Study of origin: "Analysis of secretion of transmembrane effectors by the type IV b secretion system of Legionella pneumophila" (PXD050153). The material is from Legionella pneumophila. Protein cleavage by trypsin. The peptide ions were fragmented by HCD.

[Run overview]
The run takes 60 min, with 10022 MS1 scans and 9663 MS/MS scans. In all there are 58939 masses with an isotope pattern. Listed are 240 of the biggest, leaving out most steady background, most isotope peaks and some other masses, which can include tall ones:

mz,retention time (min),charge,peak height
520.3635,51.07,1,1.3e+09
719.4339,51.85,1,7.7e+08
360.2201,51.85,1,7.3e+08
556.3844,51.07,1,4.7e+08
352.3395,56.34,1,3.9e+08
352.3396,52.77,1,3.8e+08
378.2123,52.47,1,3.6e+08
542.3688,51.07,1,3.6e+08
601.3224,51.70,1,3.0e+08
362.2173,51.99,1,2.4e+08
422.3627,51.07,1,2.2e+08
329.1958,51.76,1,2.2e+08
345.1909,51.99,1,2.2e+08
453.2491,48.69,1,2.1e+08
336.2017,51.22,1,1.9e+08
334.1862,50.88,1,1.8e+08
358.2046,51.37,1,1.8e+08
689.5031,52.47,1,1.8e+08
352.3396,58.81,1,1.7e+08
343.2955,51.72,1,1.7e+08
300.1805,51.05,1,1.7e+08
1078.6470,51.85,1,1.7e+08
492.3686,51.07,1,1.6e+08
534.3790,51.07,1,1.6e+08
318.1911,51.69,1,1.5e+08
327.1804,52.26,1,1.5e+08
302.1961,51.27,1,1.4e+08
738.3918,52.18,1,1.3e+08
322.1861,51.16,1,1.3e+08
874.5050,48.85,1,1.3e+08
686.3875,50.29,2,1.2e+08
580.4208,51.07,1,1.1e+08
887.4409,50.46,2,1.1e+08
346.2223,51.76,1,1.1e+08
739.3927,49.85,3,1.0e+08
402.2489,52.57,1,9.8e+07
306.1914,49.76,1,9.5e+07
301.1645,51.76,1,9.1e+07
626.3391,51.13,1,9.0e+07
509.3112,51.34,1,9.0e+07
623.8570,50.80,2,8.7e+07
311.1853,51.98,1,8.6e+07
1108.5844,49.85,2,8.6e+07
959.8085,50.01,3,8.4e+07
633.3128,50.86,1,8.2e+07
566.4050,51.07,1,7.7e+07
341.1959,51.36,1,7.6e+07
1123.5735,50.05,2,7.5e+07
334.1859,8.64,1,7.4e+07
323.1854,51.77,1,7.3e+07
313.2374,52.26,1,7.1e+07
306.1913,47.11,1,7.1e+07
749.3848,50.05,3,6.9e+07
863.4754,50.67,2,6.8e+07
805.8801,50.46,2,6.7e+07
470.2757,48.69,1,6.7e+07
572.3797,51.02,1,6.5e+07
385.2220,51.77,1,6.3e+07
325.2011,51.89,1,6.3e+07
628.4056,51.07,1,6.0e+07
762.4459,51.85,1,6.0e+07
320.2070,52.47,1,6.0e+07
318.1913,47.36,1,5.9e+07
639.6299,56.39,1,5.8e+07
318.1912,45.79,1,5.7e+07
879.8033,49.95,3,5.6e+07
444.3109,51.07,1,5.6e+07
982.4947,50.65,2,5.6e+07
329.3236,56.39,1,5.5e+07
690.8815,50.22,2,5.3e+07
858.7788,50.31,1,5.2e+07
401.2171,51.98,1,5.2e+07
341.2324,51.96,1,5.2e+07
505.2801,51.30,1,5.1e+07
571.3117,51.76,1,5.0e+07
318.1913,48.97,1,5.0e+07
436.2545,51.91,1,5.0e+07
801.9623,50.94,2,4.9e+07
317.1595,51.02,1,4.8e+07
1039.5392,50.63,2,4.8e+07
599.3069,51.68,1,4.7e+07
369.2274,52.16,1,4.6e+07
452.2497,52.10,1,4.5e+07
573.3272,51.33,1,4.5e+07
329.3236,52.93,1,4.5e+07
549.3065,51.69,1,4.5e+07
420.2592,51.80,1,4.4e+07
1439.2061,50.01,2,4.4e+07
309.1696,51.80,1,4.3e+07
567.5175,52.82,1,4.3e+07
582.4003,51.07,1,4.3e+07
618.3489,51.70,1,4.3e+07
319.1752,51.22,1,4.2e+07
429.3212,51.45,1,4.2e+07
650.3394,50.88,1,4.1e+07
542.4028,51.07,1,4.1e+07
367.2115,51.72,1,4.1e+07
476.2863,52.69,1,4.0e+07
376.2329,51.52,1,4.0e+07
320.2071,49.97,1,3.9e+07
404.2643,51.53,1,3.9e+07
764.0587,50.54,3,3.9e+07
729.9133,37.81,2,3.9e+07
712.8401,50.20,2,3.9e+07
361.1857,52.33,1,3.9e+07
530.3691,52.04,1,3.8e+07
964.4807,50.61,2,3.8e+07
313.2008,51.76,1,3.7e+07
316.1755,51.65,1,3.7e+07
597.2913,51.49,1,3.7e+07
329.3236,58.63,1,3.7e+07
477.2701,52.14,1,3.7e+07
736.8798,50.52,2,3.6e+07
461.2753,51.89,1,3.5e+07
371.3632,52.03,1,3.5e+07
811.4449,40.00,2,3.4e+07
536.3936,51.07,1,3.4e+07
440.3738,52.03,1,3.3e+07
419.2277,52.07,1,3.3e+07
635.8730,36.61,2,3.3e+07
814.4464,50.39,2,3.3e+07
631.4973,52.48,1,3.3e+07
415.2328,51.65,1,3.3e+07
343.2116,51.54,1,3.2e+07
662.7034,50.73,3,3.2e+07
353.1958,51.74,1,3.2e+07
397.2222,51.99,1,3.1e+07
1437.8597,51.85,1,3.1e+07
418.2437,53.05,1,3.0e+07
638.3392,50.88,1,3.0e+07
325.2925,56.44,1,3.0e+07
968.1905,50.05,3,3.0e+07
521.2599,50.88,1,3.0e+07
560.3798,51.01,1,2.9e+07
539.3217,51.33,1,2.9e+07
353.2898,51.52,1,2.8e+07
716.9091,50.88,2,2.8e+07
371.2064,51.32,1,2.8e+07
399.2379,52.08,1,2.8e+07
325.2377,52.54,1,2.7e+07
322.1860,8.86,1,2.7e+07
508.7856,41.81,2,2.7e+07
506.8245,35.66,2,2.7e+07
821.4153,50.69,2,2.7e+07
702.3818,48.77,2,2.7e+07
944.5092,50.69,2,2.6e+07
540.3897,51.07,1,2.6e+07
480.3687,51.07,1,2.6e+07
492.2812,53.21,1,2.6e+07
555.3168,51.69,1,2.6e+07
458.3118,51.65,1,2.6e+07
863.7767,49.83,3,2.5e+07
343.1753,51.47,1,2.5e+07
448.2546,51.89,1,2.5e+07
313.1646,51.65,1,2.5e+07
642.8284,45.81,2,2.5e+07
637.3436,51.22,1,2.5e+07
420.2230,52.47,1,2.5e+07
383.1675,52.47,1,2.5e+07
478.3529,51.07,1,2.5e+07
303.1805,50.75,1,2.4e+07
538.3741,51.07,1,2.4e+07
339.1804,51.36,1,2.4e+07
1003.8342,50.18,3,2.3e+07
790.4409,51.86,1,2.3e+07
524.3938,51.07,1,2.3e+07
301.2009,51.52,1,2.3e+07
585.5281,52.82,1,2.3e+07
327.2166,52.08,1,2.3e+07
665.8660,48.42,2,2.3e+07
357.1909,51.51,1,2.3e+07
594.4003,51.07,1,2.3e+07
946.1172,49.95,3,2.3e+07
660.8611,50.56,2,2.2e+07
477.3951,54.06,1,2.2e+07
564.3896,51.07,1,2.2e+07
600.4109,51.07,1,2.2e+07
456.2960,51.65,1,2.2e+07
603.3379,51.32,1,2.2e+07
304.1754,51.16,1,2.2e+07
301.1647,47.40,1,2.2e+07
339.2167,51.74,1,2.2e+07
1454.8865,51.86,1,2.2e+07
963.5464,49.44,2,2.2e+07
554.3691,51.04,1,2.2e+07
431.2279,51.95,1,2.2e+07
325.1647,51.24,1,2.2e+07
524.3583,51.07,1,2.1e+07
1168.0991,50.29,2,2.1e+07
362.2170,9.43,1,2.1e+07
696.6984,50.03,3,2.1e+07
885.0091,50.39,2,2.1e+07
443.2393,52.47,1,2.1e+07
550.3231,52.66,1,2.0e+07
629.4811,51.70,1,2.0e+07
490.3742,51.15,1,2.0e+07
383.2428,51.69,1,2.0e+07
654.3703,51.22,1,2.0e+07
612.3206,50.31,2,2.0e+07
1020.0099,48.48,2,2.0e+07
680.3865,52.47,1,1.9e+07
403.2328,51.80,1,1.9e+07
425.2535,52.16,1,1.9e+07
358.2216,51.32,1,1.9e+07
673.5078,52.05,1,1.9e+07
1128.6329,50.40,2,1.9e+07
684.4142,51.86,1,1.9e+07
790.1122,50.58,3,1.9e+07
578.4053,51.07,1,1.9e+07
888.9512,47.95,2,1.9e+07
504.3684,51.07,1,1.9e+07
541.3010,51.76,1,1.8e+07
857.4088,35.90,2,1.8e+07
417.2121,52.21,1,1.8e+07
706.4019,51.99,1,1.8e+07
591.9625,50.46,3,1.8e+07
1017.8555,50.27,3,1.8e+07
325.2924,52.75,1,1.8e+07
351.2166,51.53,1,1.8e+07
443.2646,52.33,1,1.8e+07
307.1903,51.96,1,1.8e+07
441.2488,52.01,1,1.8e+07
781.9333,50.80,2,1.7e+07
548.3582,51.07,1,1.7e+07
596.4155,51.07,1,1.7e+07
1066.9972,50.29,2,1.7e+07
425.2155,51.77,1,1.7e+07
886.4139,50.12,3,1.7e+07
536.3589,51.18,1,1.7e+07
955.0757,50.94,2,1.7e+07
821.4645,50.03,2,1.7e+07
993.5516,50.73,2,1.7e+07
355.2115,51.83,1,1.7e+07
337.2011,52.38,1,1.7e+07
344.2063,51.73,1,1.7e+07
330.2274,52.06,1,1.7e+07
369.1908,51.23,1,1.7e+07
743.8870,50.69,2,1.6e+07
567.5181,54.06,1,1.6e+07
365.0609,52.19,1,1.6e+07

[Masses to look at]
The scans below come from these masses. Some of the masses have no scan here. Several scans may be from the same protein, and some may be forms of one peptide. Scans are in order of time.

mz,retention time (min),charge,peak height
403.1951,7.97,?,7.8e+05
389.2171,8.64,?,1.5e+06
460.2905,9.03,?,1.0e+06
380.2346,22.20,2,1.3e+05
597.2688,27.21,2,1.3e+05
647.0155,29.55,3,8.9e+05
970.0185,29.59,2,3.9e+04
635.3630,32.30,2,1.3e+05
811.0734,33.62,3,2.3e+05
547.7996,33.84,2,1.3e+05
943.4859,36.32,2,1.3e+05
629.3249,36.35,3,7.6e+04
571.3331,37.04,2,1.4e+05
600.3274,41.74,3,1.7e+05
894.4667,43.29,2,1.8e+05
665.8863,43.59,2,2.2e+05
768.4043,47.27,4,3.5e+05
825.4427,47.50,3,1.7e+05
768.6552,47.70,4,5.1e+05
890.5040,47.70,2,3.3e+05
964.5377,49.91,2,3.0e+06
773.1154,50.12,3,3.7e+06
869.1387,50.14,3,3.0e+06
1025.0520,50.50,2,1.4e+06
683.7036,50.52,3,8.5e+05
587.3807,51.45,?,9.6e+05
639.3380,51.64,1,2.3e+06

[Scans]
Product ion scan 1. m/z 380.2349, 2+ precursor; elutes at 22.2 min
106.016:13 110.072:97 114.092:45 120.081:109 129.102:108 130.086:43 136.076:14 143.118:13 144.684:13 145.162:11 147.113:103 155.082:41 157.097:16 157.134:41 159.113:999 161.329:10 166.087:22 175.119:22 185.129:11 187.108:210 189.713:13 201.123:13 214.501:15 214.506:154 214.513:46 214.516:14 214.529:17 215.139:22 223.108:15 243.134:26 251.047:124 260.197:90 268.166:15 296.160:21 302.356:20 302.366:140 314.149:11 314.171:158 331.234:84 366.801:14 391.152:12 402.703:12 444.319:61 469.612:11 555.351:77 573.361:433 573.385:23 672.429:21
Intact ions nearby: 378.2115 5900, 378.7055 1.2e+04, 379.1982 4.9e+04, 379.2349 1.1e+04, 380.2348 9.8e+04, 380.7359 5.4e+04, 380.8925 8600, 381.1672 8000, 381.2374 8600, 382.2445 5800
Fragment annotation: 147.113 -> y1 +K | 260.197 -> y2 +I | 331.234 -> y3 +A | 444.319 -> y4 +L | 573.361 -> y5 +E | 672.429 -> y6 +V | 187.108 -> b2 +SV | 129.102 -> y1-H2O | 130.086 -> y1-NH3 | 555.351 -> y5-H2O | 159.113 -> a2 | 157.134 -> internal LA-CO | 185.129 -> internal LA | 215.139 -> internal EL-CO | 243.134 -> internal EL | 296.160 -> internal ELA-H2O | 314.171 -> internal ELA
Proposed peptide: SVELAIK
Estimated confidence: 99%
Runners-up: -

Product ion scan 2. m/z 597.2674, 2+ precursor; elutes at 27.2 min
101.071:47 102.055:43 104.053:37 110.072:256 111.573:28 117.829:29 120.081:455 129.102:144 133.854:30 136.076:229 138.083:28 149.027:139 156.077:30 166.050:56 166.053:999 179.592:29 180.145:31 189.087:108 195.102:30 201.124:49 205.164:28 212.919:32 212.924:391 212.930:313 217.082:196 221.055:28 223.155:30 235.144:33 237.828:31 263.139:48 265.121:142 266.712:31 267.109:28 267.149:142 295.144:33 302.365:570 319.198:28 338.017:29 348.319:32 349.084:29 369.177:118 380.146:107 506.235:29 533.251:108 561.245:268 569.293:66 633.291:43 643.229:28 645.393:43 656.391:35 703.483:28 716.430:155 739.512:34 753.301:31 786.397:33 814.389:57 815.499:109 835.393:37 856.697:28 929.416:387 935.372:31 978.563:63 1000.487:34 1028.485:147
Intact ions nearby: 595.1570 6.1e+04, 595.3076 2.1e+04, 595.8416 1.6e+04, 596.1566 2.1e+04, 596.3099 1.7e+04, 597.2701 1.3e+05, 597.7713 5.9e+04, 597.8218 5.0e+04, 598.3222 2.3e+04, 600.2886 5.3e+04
Fragment annotation: 166.053 -> y1 +M[Oxidation] | 265.121 -> y2 +V | 380.146 -> y3 +D | 633.291 -> y6 +PGV | 295.144 -> b2 +FF | 561.245 -> b4 +EH | 814.389 -> b7 +PGV | 929.416 -> b8 +D | 1028.485 -> b9 +V | 201.124 -> y2-CH4SO | 569.293 -> y6-CH4SO | 835.393 -> y8-CH4SO | 267.149 -> a2 | 533.251 -> a4 | 786.397 -> a7 | 1000.487 -> a9 | 267.109 -> internal EH | 369.177 -> internal PGVD | 102.055 -> immonium E | 104.053 -> immonium M | 110.072 -> immonium H | 120.081 -> immonium F
Proposed peptide: FFEHPGVDVM[Oxidation]
Estimated confidence: 98%
Runners-up: -

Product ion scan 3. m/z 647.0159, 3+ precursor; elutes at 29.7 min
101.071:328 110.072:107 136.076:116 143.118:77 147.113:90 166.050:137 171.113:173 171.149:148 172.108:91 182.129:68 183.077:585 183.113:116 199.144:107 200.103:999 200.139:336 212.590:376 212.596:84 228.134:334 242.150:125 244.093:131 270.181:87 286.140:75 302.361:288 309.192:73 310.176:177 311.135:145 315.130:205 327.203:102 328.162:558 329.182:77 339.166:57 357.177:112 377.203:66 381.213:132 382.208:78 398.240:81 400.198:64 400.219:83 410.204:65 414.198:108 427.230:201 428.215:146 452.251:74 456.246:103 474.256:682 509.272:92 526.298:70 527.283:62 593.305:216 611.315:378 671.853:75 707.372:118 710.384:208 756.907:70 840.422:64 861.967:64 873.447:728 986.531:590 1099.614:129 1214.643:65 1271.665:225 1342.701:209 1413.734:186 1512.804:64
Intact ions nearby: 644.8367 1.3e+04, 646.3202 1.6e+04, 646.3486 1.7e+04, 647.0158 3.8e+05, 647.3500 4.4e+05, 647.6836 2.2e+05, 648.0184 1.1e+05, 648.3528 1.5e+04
Fragment annotation: 147.113 -> y1 +K | 377.203 -> y3 +TE | 474.256 -> y4 +P | 611.315 -> y5 +H | 710.384 -> y6 +V | 873.447 -> y7 +Y | 986.531 -> y8 +I | 1099.614 -> y9 +I | 1214.643 -> y10 +D | 1271.665 -> y11 +G | 1342.701 -> y12 +A | 671.853 -> y12++ | 1413.734 -> y13 +A | 707.372 -> y13++ | 1512.804 -> y14 +V | 756.907 -> y14++ | 200.103 -> b2 +AQ | 328.162 -> b3 +Q | 427.230 -> b4 +V | 526.298 -> b5 +V | 840.422 -> b9 | 456.246 -> y4-H2O | 593.305 -> y5-H2O | 183.077 -> b2-NH3 | 311.135 -> b3-NH3 | 410.204 -> b4-NH3 | 509.272 -> b5-NH3 | 172.108 -> a2 | 143.118 -> internal VA-CO | 171.113 -> internal VA | 171.149 -> internal VV-CO | 199.144 -> internal VV | 200.139 -> internal QV-CO | 228.134 -> internal QV | 242.150 -> internal VAA | 244.093 -> internal AGD | 270.181 -> internal VVA | 286.140 -> internal GDI | 315.130 -> internal AAGD | 327.203 -> internal QVV | 357.177 -> internal AGDI | 398.240 -> internal QVVA | 400.198 -> internal YVH | 101.071 -> immonium Q | 110.072 -> immonium H | 136.076 -> immonium Y
Proposed peptide: AQQVVAAGDIIYVHPTEK
Estimated confidence: 99%
Runners-up: -

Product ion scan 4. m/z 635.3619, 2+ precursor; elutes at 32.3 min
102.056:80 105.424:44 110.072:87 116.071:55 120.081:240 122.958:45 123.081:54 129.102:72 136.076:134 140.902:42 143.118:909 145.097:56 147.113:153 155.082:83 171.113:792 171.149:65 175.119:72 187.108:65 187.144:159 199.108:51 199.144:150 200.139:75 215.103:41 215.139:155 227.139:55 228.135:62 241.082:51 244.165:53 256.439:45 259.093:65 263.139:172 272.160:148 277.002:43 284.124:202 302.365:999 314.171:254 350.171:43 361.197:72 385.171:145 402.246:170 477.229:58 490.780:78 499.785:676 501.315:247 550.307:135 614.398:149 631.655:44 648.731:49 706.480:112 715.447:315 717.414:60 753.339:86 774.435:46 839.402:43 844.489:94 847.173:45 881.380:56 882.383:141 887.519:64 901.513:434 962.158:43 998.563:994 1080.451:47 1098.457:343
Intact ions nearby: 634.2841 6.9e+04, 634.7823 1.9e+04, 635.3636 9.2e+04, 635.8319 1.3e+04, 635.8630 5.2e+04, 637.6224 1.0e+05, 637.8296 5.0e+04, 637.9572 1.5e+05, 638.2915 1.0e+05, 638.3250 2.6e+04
Fragment annotation: 175.119 -> y1 +R | 402.246 -> y3 +NL | 501.315 -> y4 +V | 614.398 -> y5 +I | 715.447 -> y6 +T | 844.489 -> y7 +E | 901.513 -> y8 +G | 998.563 -> y9 +P | 499.785 -> y9++ | 550.307 -> y10++ +T | 171.113 -> b2 +GI | 272.160 -> b3 +T | 490.780 -> y9-H2O++ | 143.118 -> a2 | 244.165 -> a3 | 155.082 -> internal PG | 187.144 -> internal IT-CO | 199.108 -> internal TP | 200.139 -> internal NL-CO | 215.139 -> internal IT | 228.135 -> internal NL | 284.124 -> internal PGE | 385.171 -> internal TPGE | 102.056 -> immonium E
Proposed peptide: GITPGETIVNLR
Estimated confidence: 99%
Runners-up: -

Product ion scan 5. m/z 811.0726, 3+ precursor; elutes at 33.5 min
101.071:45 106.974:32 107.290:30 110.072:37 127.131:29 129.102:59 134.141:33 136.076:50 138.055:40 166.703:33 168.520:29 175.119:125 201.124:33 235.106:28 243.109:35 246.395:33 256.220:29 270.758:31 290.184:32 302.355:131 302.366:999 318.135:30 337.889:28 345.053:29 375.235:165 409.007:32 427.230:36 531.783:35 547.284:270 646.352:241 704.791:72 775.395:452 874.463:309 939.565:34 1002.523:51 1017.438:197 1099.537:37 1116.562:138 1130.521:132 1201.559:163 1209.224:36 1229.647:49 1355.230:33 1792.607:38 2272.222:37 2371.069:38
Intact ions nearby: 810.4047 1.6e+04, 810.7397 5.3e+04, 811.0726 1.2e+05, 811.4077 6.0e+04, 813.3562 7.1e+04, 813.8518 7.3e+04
Fragment annotation: 175.119 -> y1 +R | 375.235 -> y3 +SL | 547.284 -> y5 +GD | 646.352 -> y6 +V | 775.395 -> y7 +E | 874.463 -> y8 +V | 1002.523 -> y9 +Q | 1116.562 -> y10 +N | 1229.647 -> y11 +L | 1017.438 -> b9 | 1130.521 -> b10 +I | 1201.559 -> b11 +A | 1099.537 -> y10-NH3 | 201.124 -> internal SL | 243.109 -> internal NQ | 427.230 -> internal ALNQ | 101.071 -> immonium Q
Proposed peptide: IKEDGSEEEIALNQVEVGDSLR at M+1
Estimated confidence: 98%
Runners-up: -

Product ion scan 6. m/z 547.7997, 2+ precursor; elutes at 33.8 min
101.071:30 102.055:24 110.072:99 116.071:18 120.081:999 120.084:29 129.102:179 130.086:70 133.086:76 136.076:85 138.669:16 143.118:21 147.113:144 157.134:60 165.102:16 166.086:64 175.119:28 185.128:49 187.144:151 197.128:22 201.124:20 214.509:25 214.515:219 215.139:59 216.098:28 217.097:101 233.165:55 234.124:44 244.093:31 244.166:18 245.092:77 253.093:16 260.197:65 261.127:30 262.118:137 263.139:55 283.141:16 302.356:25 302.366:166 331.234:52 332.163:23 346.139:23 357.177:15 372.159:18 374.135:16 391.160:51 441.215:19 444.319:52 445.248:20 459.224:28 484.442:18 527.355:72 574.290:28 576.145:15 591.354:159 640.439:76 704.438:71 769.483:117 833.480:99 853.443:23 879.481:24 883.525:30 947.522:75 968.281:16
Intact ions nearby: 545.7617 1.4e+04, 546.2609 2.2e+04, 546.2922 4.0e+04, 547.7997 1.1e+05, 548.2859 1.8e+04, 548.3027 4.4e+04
Fragment annotation: 147.113 -> y1 +K | 260.197 -> y2 +I | 331.234 -> y3 +A | 444.319 -> y4 +L | 591.354 -> y5 +M[Oxidation] | 704.438 -> y6 +I | 833.480 -> y7 +E | 947.522 -> y8 +N | 262.118 -> b2 +FN | 391.160 -> b3 +E | 129.102 -> y1-H2O | 130.086 -> y1-NH3 | 527.355 -> y5-CH4SO | 640.439 -> y6-CH4SO | 769.483 -> y7-CH4SO | 883.525 -> y8-CH4SO | 245.092 -> b2-NH3 | 374.135 -> b3-NH3 | 234.124 -> a2 | 157.134 -> internal LA-CO | 185.128 -> internal LA | 216.098 -> internal NE-CO | 244.093 -> internal NE | 261.127 -> internal IM[Oxidation] | 332.163 -> internal M[Oxidation]LA | 357.177 -> internal NEI | 445.248 -> internal IM[Oxidation]LA | 102.055 -> immonium E | 120.081 -> immonium F
Proposed peptide: FNEIM[Oxidation]LAIK
Estimated confidence: 99%
Runners-up: -

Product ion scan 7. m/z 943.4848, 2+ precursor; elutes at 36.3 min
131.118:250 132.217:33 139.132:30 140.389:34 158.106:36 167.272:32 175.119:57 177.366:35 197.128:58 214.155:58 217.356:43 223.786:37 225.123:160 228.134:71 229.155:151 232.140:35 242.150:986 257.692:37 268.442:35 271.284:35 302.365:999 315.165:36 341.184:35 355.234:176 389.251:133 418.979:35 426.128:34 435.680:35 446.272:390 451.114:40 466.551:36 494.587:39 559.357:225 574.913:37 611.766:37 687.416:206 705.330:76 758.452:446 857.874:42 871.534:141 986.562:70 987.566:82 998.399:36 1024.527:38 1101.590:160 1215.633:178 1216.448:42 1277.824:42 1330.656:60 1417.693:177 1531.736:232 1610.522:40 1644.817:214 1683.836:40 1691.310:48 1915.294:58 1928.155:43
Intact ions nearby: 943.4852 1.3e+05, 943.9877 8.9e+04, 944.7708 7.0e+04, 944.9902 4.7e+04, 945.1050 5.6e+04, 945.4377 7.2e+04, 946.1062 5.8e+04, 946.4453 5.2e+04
Fragment annotation: 175.119 -> y1 +R | 389.251 -> y3 +TL | 446.272 -> y4 +G | 559.357 -> y5 +L | 687.416 -> y6 +Q | 758.452 -> y7 +A | 871.534 -> y8 +I | 986.562 -> y9 +D | 1101.590 -> y10 +D | 1215.633 -> y11 +N | 1330.656 -> y12 +D | 1417.693 -> y13 +S | 1531.736 -> y14 +N | 1644.817 -> y15 +L | 242.150 -> b2 +IQ | 355.234 -> b3 +L | 225.123 -> b2-NH3 | 998.399 -> b9-NH3 | 214.155 -> a2 | 228.134 -> internal LN | 315.165 -> internal LNS | 987.566 -> y9 isotope
Proposed peptide: IQLNSDNDDIAQLGTLR
Estimated confidence: 99%
Runners-up: -

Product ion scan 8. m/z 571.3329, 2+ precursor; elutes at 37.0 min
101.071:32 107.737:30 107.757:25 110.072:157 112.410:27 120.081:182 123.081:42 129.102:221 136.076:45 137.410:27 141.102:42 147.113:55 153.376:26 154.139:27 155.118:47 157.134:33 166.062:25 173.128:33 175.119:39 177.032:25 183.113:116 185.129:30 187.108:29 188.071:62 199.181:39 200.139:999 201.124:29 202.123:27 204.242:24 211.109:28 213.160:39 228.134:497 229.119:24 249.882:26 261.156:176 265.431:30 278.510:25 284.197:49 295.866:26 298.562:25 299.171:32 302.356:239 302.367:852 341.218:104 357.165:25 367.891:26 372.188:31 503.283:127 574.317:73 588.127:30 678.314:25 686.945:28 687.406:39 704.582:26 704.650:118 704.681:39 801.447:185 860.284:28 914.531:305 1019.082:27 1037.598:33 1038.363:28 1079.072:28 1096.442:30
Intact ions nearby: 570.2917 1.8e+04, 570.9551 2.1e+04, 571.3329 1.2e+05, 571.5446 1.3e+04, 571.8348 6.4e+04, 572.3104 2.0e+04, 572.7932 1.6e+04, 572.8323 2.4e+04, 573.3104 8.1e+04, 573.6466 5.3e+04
Fragment annotation: 147.113 -> y1 +K | 261.156 -> y2 +N | 503.283 -> y4 +LE | 574.317 -> y5 +A | 687.406 -> y6 +L | 801.447 -> y7 +N | 914.531 -> y8 +L | 228.134 -> b2 +NI | 341.218 -> b3 +L | 129.102 -> y1-H2O | 372.188 -> y3-H2O | 211.109 -> b2-NH3 | 200.139 -> a2 | 157.134 -> internal LA-CO | 185.129 -> internal LA | 299.171 -> internal NLA
Proposed peptide: NILNLALENK
Estimated confidence: 99%
Runners-up: -

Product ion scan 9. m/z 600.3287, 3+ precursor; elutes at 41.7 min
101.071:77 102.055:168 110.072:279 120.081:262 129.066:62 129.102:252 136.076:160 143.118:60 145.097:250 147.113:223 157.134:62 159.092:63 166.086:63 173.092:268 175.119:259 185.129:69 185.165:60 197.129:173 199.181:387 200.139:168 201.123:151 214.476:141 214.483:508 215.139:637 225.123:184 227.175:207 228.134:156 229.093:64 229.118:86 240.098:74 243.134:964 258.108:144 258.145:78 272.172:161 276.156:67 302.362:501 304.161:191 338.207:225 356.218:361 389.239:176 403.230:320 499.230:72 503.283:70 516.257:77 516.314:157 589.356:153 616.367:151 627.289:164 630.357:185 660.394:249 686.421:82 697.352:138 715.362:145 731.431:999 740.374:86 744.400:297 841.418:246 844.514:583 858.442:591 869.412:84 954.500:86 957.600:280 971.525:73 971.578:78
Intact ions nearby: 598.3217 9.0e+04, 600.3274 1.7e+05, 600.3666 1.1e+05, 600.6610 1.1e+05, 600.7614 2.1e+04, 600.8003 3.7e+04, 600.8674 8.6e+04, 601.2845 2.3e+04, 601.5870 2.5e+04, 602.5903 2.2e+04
Fragment annotation: 175.119 -> y1 +R | 304.161 -> y2 +E | 403.230 -> y3 +V | 516.314 -> y4 +L | 630.357 -> y5 +N | 744.400 -> y6 +N | 858.442 -> y7 +N | 971.525 -> y8 +I | 173.092 -> b2 +TA | 715.362 -> b7 | 841.418 -> y7-NH3 | 954.500 -> y8-NH3 | 697.352 -> b7-H2O | 145.097 -> a2 | 101.071 -> immonium Q | 102.055 -> immonium E
Proposed peptide: TAEQITALINNNLVER
Estimated confidence: 99%
Runners-up: -

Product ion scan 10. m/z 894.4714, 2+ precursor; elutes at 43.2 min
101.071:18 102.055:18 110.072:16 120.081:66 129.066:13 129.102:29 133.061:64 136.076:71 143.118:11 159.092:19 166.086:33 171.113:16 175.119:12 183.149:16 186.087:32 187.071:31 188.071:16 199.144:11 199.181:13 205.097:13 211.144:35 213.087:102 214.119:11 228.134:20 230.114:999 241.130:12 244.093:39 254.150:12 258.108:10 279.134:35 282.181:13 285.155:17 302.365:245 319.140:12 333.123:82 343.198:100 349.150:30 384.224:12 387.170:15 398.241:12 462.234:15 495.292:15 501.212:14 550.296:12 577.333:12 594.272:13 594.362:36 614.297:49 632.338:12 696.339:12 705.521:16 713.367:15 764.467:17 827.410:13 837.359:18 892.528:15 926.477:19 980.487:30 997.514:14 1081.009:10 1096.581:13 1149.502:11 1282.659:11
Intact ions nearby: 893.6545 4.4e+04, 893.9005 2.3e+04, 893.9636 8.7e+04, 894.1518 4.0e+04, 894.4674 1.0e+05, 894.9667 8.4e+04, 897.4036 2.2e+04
Fragment annotation: no ion series assigned
Proposed peptide: no confident match

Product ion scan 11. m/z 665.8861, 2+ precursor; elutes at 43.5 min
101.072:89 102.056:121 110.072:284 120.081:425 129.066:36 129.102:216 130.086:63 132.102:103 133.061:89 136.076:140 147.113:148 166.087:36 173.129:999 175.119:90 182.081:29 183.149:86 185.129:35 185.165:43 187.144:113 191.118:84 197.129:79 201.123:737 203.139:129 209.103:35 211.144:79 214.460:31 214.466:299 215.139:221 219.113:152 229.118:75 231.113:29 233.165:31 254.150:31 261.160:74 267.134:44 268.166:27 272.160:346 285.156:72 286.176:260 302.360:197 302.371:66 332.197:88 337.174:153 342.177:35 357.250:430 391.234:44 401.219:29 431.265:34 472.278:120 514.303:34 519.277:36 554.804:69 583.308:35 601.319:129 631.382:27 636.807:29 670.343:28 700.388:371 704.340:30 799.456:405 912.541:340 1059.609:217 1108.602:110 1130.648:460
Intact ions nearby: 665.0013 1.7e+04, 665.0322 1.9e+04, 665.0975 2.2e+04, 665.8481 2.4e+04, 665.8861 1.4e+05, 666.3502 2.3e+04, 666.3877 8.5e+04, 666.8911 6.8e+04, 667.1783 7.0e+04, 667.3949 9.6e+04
Fragment annotation: 147.113 -> y1 +K | 357.250 -> y3 +PI | 472.278 -> y4 +D | 601.319 -> y5 +E | 700.388 -> y6 +V | 799.456 -> y7 +V | 912.541 -> y8 +L | 1059.609 -> y9 +F | 1130.648 -> y10 +A | 201.123 -> b2 +TV | 272.160 -> b3 +A | 631.382 -> b6 +FLV | 129.102 -> y1-H2O | 130.086 -> y1-NH3 | 583.308 -> y5-H2O | 254.150 -> b3-H2O | 401.219 -> b4-H2O | 514.303 -> b5-H2O | 173.129 -> a2 | 183.149 -> internal PI-CO | 191.118 -> internal AF-CO | 211.144 -> internal PI | 219.113 -> internal AF | 229.118 -> internal VE | 233.165 -> internal FL-CO | 261.160 -> internal FL | 332.197 -> internal AFL | 431.265 -> internal VAFL | 102.056 -> immonium E | 120.081 -> immonium F
Proposed peptide: TVAFLVVEDPIK
Estimated confidence: 99%
Runners-up: -

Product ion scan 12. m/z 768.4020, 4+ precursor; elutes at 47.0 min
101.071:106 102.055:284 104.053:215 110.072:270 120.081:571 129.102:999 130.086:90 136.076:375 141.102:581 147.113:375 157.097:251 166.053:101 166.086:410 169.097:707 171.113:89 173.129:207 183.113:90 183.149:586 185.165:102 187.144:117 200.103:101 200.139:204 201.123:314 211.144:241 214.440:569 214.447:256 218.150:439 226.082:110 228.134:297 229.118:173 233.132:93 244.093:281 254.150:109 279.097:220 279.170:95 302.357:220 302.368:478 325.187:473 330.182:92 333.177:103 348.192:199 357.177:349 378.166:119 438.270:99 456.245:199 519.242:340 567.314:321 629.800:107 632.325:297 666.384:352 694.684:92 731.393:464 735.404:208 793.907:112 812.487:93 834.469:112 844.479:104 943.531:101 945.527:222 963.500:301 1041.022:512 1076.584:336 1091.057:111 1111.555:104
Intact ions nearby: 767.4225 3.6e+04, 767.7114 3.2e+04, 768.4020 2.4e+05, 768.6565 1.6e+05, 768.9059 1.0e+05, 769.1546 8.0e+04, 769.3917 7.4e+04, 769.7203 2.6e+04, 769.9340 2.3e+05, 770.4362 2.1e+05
Fragment annotation: 147.113 -> y1 +K | 218.150 -> y2 +A | 333.177 -> y3 +D | 519.242 -> y5 +GE | 632.325 -> y6 +I | 731.393 -> y7 +V | 844.479 -> y8 +I | 945.527 -> y9 +T | 793.907 -> y14++ | 1041.022 -> y18++ | 157.097 -> b2 +GV | 254.150 -> b3 +P | 325.187 -> b4 +A | 130.086 -> y1-NH3 | 200.139 -> y2-H2O | 201.123 -> y2-NH3 | 129.102 -> a2 | 357.177 -> internal NLE | 438.270 -> internal PINL | 456.245 -> internal NLEV | 567.314 -> internal PINLE | 666.384 -> internal PINLEV | 102.055 -> immonium E | 110.072 -> immonium H | 120.081 -> immonium F | 136.076 -> immonium Y
Proposed peptide: GVPAPINLEVPPYHFLDEHTIVIGEDAK
Estimated confidence: 90%
Runners-up: -

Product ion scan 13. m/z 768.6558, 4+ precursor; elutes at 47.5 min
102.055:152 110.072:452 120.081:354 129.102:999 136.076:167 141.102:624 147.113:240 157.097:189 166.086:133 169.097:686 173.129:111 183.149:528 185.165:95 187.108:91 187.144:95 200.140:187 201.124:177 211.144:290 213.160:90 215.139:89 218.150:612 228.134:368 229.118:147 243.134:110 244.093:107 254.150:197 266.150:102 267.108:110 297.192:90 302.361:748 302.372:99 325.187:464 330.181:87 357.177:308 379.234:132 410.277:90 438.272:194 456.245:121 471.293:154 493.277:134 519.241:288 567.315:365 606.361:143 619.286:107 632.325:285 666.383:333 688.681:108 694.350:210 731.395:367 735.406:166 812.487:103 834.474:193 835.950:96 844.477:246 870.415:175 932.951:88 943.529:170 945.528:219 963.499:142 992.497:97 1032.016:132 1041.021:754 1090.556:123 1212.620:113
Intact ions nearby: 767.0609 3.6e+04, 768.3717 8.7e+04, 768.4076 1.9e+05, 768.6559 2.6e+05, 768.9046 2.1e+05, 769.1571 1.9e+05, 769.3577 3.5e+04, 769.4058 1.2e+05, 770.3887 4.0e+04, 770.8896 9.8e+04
Fragment annotation: 147.113 -> y1 +K | 218.150 -> y2 +A | 519.241 -> y5 +GED | 632.325 -> y6 +I | 731.395 -> y7 +V | 844.477 -> y8 +I | 945.528 -> y9 +T | 992.497 -> y17++ | 1041.021 -> y18++ +P | 694.350 -> y18+++ | 1090.556 -> y19++ +V | 157.097 -> b2 +GV | 254.150 -> b3 +P | 325.187 -> b4 +A | 200.140 -> y2-H2O | 201.124 -> y2-NH3 | 1032.016 -> y18-H2O++ | 129.102 -> a2 | 297.192 -> a4 | 141.102 -> internal PA-CO | 169.097 -> internal PA | 183.149 -> internal PI-CO | 185.165 -> internal IV-CO | 187.144 -> internal TI-CO | 211.144 -> internal PI | 213.160 -> internal IV | 215.139 -> internal TI | 228.134 -> internal IN | 229.118 -> internal EV | 243.134 -> internal LE | 266.150 -> internal PAP | 267.108 -> internal EH | 357.177 -> internal NLE | 379.234 -> internal PAPI | 438.272 -> internal PINL | 456.245 -> internal NLEV | 493.277 -> internal PAPIN | 567.315 -> internal PINLE | 606.361 -> internal PAPINL | 666.383 -> internal PINLEV | 102.055 -> immonium E | 110.072 -> immonium H | 120.081 -> immonium F | 136.076 -> immonium Y
Proposed peptide: GVPAPINLEVPPYHFLDEHTIVIGEDAK at M+1
Estimated confidence: 90%
Runners-up: -

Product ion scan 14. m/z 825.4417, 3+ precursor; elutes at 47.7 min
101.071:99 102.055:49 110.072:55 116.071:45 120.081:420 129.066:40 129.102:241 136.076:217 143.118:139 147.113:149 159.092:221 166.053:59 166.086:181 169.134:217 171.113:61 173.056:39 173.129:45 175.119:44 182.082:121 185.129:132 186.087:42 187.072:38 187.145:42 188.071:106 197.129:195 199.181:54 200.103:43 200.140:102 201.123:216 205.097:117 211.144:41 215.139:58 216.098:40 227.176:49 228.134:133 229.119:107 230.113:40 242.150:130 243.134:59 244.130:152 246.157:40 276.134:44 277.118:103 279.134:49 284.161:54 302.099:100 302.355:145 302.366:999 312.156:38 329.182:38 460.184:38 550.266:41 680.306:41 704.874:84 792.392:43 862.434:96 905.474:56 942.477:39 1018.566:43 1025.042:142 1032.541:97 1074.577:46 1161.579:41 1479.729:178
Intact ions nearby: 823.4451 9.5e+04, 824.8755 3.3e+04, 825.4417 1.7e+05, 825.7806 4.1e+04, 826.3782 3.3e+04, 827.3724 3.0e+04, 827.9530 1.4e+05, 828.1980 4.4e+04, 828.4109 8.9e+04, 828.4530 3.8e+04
Fragment annotation: 175.119 -> y1 +R | 1479.729 -> y12 | 1025.042 -> y18++ | 1074.577 -> y19++ +V | 229.119 -> b2 +ID | 201.123 -> a2 | 101.071 -> immonium Q | 102.055 -> immonium E | 120.081 -> immonium F | 136.076 -> immonium Y
Proposed peptide: IDPVSGLLAKPNQENGIIEYFR at M+1
Estimated confidence: 60%
Runners-up: -

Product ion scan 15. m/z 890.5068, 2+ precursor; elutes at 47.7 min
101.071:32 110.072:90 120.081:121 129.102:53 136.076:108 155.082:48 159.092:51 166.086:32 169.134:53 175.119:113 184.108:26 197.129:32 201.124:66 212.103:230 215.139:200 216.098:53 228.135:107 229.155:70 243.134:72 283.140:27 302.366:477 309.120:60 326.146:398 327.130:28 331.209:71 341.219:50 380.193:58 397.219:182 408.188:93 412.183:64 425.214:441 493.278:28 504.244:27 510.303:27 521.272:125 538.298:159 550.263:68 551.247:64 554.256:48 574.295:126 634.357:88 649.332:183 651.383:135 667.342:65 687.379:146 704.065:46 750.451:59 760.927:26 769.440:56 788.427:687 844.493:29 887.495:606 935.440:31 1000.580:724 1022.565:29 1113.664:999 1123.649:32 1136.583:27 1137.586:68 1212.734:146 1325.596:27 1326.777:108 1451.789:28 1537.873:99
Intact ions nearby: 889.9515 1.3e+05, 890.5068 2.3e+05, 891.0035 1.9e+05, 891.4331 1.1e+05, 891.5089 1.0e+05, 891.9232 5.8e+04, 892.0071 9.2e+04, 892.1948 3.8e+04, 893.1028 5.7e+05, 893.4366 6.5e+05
Fragment annotation: 175.119 -> y1 +R | 331.209 -> y3 +GV | 574.295 -> y5 +NE | 687.379 -> y6 +L | 788.427 -> y7 +T | 887.495 -> y8 +V | 1000.580 -> y9 +L | 1113.664 -> y10 +L | 1212.734 -> y11 +V | 1326.777 -> y12 +N | 1537.873 -> y14 +PN | 769.440 -> y14++ | 243.134 -> b2 +EL | 667.342 -> b6 | 760.927 -> y14-NH3++ | 550.263 -> b5-H2O | 551.247 -> b5-NH3 | 649.332 -> b6-H2O | 215.139 -> a2 | 184.108 -> internal PN-CO | 201.124 -> internal VT | 212.103 -> internal PN | 228.135 -> internal LN | 326.146 -> internal PNN | 425.214 -> internal PNNV | 538.298 -> internal PNNVL | 651.383 -> internal PNNVLL
Proposed peptide: ELPNNVLLVTLNEGVR
Estimated confidence: 99%
Runners-up: -

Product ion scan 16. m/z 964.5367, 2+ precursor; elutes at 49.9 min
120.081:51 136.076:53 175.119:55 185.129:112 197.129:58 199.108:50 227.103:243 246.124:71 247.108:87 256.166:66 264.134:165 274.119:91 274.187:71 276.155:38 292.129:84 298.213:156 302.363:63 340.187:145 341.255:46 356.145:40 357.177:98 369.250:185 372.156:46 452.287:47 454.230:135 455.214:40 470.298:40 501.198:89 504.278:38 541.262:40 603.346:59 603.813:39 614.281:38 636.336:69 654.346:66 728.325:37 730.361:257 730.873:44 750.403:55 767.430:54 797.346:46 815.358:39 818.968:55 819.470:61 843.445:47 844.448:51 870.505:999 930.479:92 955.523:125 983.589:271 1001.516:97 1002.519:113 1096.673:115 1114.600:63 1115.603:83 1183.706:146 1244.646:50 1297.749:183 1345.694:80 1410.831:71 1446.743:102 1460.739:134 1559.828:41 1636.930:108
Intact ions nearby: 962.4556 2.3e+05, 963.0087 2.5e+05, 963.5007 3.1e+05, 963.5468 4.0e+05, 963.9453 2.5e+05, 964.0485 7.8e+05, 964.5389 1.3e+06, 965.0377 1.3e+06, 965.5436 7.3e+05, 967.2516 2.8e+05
Fragment annotation: 175.119 -> y1 +R | 274.187 -> y2 +V | 504.278 -> y4 +TE | 603.346 -> y5 +V | 870.505 -> y8 +PAV | 983.589 -> y9 +I | 1096.673 -> y10 +L | 1183.706 -> y11 +S | 1297.749 -> y12 +N | 1410.831 -> y13 +L | 1636.930 -> y15 +PE | 818.968 -> y15++ | 292.129 -> b2 +QY | 274.119 -> b2-H2O | 372.156 -> b3-NH3 | 501.198 -> b4-NH3 | 614.281 -> b5-NH3 | 728.325 -> b6-NH3 | 815.358 -> b7-NH3 | 264.134 -> a2 | 955.523 -> prec-H2O++ | 199.108 -> internal PE-CO | 227.103 -> internal PE | 340.187 -> internal PEL | 357.177 -> internal ELN | 454.230 -> internal PELN | 541.262 -> internal PELNS | 654.346 -> internal PELNSL | 136.076 -> immonium Y | 819.470 -> y15++ isotope
Proposed peptide: QYPELNSLIPAVVTEVR
Estimated confidence: 90%
Runners-up: -

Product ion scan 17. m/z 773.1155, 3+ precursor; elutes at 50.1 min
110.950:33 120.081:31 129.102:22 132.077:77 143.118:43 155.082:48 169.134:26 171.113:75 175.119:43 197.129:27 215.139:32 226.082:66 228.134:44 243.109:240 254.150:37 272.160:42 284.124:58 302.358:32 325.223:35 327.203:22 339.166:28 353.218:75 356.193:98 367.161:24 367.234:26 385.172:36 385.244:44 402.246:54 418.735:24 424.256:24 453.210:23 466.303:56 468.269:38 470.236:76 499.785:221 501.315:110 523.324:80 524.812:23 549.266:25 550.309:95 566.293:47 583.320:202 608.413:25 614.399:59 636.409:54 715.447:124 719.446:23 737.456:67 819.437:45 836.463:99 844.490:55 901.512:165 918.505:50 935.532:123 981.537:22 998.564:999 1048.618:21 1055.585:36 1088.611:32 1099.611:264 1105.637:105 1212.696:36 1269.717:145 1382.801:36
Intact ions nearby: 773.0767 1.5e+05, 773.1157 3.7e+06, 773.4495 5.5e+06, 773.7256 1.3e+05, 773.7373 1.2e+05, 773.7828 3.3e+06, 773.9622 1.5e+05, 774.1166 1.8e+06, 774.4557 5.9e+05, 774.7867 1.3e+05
Compared with scan 4, the neutral mass is about 1047.62 Da heavier. The peaks in common include that scan's y4, y5, y6, y7, y8, y9, y9++ and y10++.
Fragment annotation: 175.119 -> y1 +R | 402.246 -> y3 +NL | 501.315 -> y4 +V | 614.399 -> y5 +I | 715.447 -> y6 +T | 844.490 -> y7 +E | 901.512 -> y8 +G | 998.564 -> y9 +P | 499.785 -> y9++ | 1099.611 -> y10 +T | 550.309 -> y10++ | 1212.696 -> y11 +I | 1269.717 -> y12 +G | 1382.801 -> y13 +L | 243.109 -> b2 +NQ | 356.193 -> b3 +L | 470.236 -> b4 +N | 583.320 -> b5 +L | 836.463 -> b8 +PVG | 935.532 -> b9 +V | 1048.618 -> b10 +L | 1105.637 -> b11 +G | 981.537 -> y9-NH3 | 226.082 -> b2-NH3 | 339.166 -> b3-NH3 | 453.210 -> b4-NH3 | 566.293 -> b5-NH3 | 819.437 -> b8-NH3 | 918.505 -> b9-NH3 | 1088.611 -> b11-NH3 | 143.118 -> internal LG-CO | 155.082 -> internal PG | 169.134 -> internal PV-CO | 171.113 -> internal LG | 197.129 -> internal PV | 215.139 -> internal IT | 228.134 -> internal LN | 254.150 -> internal PVG | 272.160 -> internal GIT | 284.124 -> internal PGE | 327.203 -> internal IVN | 353.218 -> internal PVGV | 367.234 -> internal LPVG | 385.172 -> internal TPGE | 385.244 -> internal LGIT | 424.256 -> internal NLPV | 466.303 -> internal PVGVL | 523.324 -> internal PVGVLG
Proposed peptide: NQLNLPVGVLGITPGETIVNLR
Estimated confidence: 99%
Runners-up: -

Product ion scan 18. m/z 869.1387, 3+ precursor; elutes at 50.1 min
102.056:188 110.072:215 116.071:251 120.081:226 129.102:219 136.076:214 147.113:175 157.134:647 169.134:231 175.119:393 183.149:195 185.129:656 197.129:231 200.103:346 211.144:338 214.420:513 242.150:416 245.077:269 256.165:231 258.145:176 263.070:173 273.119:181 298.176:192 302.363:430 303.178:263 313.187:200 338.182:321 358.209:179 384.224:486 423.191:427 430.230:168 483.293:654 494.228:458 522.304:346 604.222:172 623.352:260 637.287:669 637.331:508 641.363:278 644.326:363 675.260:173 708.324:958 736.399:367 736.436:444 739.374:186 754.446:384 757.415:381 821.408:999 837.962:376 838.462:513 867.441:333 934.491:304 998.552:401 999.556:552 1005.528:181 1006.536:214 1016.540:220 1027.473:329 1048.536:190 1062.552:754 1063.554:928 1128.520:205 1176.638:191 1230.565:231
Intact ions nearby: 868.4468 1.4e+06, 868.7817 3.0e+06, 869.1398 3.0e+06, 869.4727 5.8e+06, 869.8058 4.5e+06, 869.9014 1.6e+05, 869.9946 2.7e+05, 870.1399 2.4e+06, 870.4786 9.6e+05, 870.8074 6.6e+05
Fragment annotation: 175.119 -> y1 +R | 303.178 -> y2 +Q | 1016.540 -> y9 | 837.962 -> y15++ | 211.144 -> b2 +IP | 183.149 -> a2 | 102.056 -> immonium E | 110.072 -> immonium H | 136.076 -> immonium Y | 838.462 -> y15++ isotope
Proposed peptide: IPVTYDEIPPTLIHALIATEDQR
Estimated confidence: 60%
Runners-up: -

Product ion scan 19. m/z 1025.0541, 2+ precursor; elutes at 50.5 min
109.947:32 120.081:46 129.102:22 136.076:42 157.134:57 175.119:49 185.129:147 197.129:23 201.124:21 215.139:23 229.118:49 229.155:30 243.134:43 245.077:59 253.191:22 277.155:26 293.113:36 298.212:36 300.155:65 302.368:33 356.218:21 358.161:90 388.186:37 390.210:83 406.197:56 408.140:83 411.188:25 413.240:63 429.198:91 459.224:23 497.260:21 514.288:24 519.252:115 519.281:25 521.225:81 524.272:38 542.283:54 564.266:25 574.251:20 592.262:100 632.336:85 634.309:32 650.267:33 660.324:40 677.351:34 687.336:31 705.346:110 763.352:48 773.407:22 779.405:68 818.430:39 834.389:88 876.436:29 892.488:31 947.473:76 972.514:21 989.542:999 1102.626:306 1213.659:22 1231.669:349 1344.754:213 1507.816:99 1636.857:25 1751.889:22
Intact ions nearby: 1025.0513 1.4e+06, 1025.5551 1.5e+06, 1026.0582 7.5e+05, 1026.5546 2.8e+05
Fragment annotation: 175.119 -> y1 +R | 390.210 -> y3 +SQ | 519.252 -> y4 +E | 632.336 -> y5 +I | 779.405 -> y6 +F | 892.488 -> y7 +L | 989.542 -> y8 +P | 1102.626 -> y9 +L | 1231.669 -> y10 +E | 1344.754 -> y11 +L | 1507.816 -> y12 +Y | 1636.857 -> y13 +E | 1751.889 -> y14 +D | 185.129 -> b2 +LA | 298.212 -> b3 +L | 413.240 -> b4 +D | 542.283 -> b5 +E | 705.346 -> b6 +Y | 818.430 -> b7 +L | 947.473 -> b8 +E | 972.514 -> y8-NH3 | 1213.659 -> y10-H2O | 524.272 -> b5-H2O | 687.336 -> b6-H2O | 157.134 -> a2 | 514.288 -> a5 | 677.351 -> a6 | 201.124 -> internal LD-CO | 215.139 -> internal LE-CO | 229.118 -> internal LD | 243.134 -> internal LE | 245.077 -> internal DE | 277.155 -> internal YL | 293.113 -> internal EY | 300.155 -> internal ALD | 356.218 -> internal LEL | 358.161 -> internal LDE | 388.186 -> internal EYL-H2O | 406.197 -> internal EYL | 408.140 -> internal DEY | 429.198 -> internal ALDE | 519.281 -> internal YLEL | 521.225 -> internal LDEY | 120.081 -> immonium F | 136.076 -> immonium Y
Proposed peptide: LALDEYLELPLFIESQR
Estimated confidence: 99%
Runners-up: -

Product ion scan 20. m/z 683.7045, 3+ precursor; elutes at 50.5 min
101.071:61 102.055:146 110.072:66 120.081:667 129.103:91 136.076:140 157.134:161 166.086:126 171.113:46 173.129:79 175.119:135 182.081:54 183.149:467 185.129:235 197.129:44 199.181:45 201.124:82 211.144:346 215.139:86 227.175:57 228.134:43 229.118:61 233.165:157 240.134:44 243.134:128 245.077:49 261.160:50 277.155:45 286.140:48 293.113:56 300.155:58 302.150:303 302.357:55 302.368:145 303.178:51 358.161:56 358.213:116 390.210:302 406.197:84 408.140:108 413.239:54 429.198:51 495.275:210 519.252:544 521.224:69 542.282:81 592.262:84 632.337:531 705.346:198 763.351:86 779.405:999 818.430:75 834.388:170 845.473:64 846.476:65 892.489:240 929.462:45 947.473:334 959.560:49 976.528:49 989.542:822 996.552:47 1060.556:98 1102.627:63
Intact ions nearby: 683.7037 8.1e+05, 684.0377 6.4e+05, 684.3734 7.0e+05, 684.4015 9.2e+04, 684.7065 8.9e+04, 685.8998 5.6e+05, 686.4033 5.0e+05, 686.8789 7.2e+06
Same neutral mass as scan 19, in a different charge state and at about the same time. The peaks in common include scan 19's y1, y3, y4, y5, y6, y7, y8 and y9.
Fragment annotation: 175.119 -> y1 +R | 303.178 -> y2 +Q | 390.210 -> y3 +S | 519.252 -> y4 +E | 632.337 -> y5 +I | 779.405 -> y6 +F | 892.489 -> y7 +L | 989.542 -> y8 +P | 495.275 -> y8++ | 1102.627 -> y9 +L | 185.129 -> b2 +LA | 413.239 -> b4 +LD | 542.282 -> b5 +E | 705.346 -> b6 +Y | 818.430 -> b7 +L | 947.473 -> b8 +E | 1060.556 -> b9 +L | 929.462 -> b8-H2O | 157.134 -> a2 | 183.149 -> internal LP-CO | 201.124 -> internal LD-CO | 211.144 -> internal LP | 215.139 -> internal LE-CO | 229.118 -> internal LD | 233.165 -> internal LF-CO | 243.134 -> internal LE | 245.077 -> internal DE | 261.160 -> internal LF | 277.155 -> internal YL | 293.113 -> internal EY | 300.155 -> internal ALD | 358.161 -> internal LDE | 358.213 -> internal PLF | 406.197 -> internal EYL | 408.140 -> internal DEY | 429.198 -> internal ALDE | 521.224 -> internal LDEY | 101.071 -> immonium Q | 102.055 -> immonium E | 120.081 -> immonium F | 136.076 -> immonium Y
Proposed peptide: LALDEYLELPLFIESQR
Estimated confidence: 99%
Runners-up: -

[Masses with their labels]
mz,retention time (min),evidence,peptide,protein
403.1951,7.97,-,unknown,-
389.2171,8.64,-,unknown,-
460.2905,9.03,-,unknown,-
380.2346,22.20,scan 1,SVELAIK,dsbD
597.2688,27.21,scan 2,FFEHPGVDVM[Oxidation],Penicillin-binding protein 1A (A0AAN5T091)
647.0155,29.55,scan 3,AQQVVAAGDIIYVHPTEK,Penicillin-binding protein 1A (A0AAN5T091)
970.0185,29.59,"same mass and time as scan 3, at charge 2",AQQVVAAGDIIYVHPTEK,Penicillin-binding protein 1A (A0AAN5T091)
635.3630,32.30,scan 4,GITPGETIVNLR,dsbD
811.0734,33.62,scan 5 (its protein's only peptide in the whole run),IKEDGSEEEIALNQVEVGDSLR at M+1,Copper-translocating P-type ATPase (A0AAN5PH97) (rests on one peptide)
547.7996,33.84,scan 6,FNEIM[Oxidation]LAIK,Penicillin-binding protein 1A (A0AAN5T091)
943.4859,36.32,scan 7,IQLNSDNDDIAQLGTLR,dsbD
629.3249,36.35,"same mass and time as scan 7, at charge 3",IQLNSDNDDIAQLGTLR,dsbD
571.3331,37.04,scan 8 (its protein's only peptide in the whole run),NILNLALENK,HlyC/CorC family transporter (A0AAN5R5M7) (rests on one peptide)
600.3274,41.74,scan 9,TAEQITALINNNLVER,Gfo/Idh/MocA family oxidoreductase (A0AAN5PED4)
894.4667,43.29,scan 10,unknown,-
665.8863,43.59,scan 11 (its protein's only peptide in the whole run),TVAFLVVEDPIK,Copper-translocating P-type ATPase (A0AAN5PH97) (rests on one peptide)
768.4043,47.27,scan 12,GVPAPINLEVPPYHFLDEHTIVIGEDAK,petA
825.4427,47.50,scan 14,IDPVSGLLAKPNQENGIIEYFR at M+1 (uncertain),"Penicillin-binding protein 1A (A0AAN5T091), if the peptide is right"
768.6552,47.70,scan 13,GVPAPINLEVPPYHFLDEHTIVIGEDAK at M+1,petA
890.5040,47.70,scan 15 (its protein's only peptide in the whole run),ELPNNVLLVTLNEGVR,AMP-binding protein (A0AAN5T098) (rests on one peptide)
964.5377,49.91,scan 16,QYPELNSLIPAVVTEVR,Penicillin-binding protein 1A (A0AAN5T091)
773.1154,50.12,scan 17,NQLNLPVGVLGITPGETIVNLR,dsbD
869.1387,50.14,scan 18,IPVTYDEIPPTLIHALIATEDQR (uncertain),"Penicillin-binding protein 1A (A0AAN5T091), if the peptide is right"
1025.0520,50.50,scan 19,LALDEYLELPLFIESQR,Gfo/Idh/MocA family oxidoreductase (A0AAN5PED4)
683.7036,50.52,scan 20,LALDEYLELPLFIESQR,Gfo/Idh/MocA family oxidoreductase (A0AAN5PED4)
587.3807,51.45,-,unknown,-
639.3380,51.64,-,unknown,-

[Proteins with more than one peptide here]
- Scans 1, 4, 7 and 17: 4 peptides of Thiol:disulfide interchange protein DsbD (dsbD, Q5ZXP5). These scans cover residues 67-83, 103-124 and 488-494 of its 596 residues.
- Scans 2, 3, 6 and 16: 4 peptides of Penicillin-binding protein 1A (JBJ86_05290, A0AAN5T091). These scans cover residues 94-103, 145-153, 344-360 and 401-418 of its 794 residues. Scans 14 and 18 may belong here too.
- Scans 5 and 11: 2 peptides of Copper-translocating P-type ATPase (JBJ86_02735, A0AAN5PH97). These scans cover residues 228-249 and 544-555 of its 735 residues.
- Scans 9, 19 and 20: 2 peptides of Gfo/Idh/MocA family oxidoreductase (JBJ86_01805, A0AAN5PED4). These scans cover residues 129-145 and 301-316 of its 320 residues.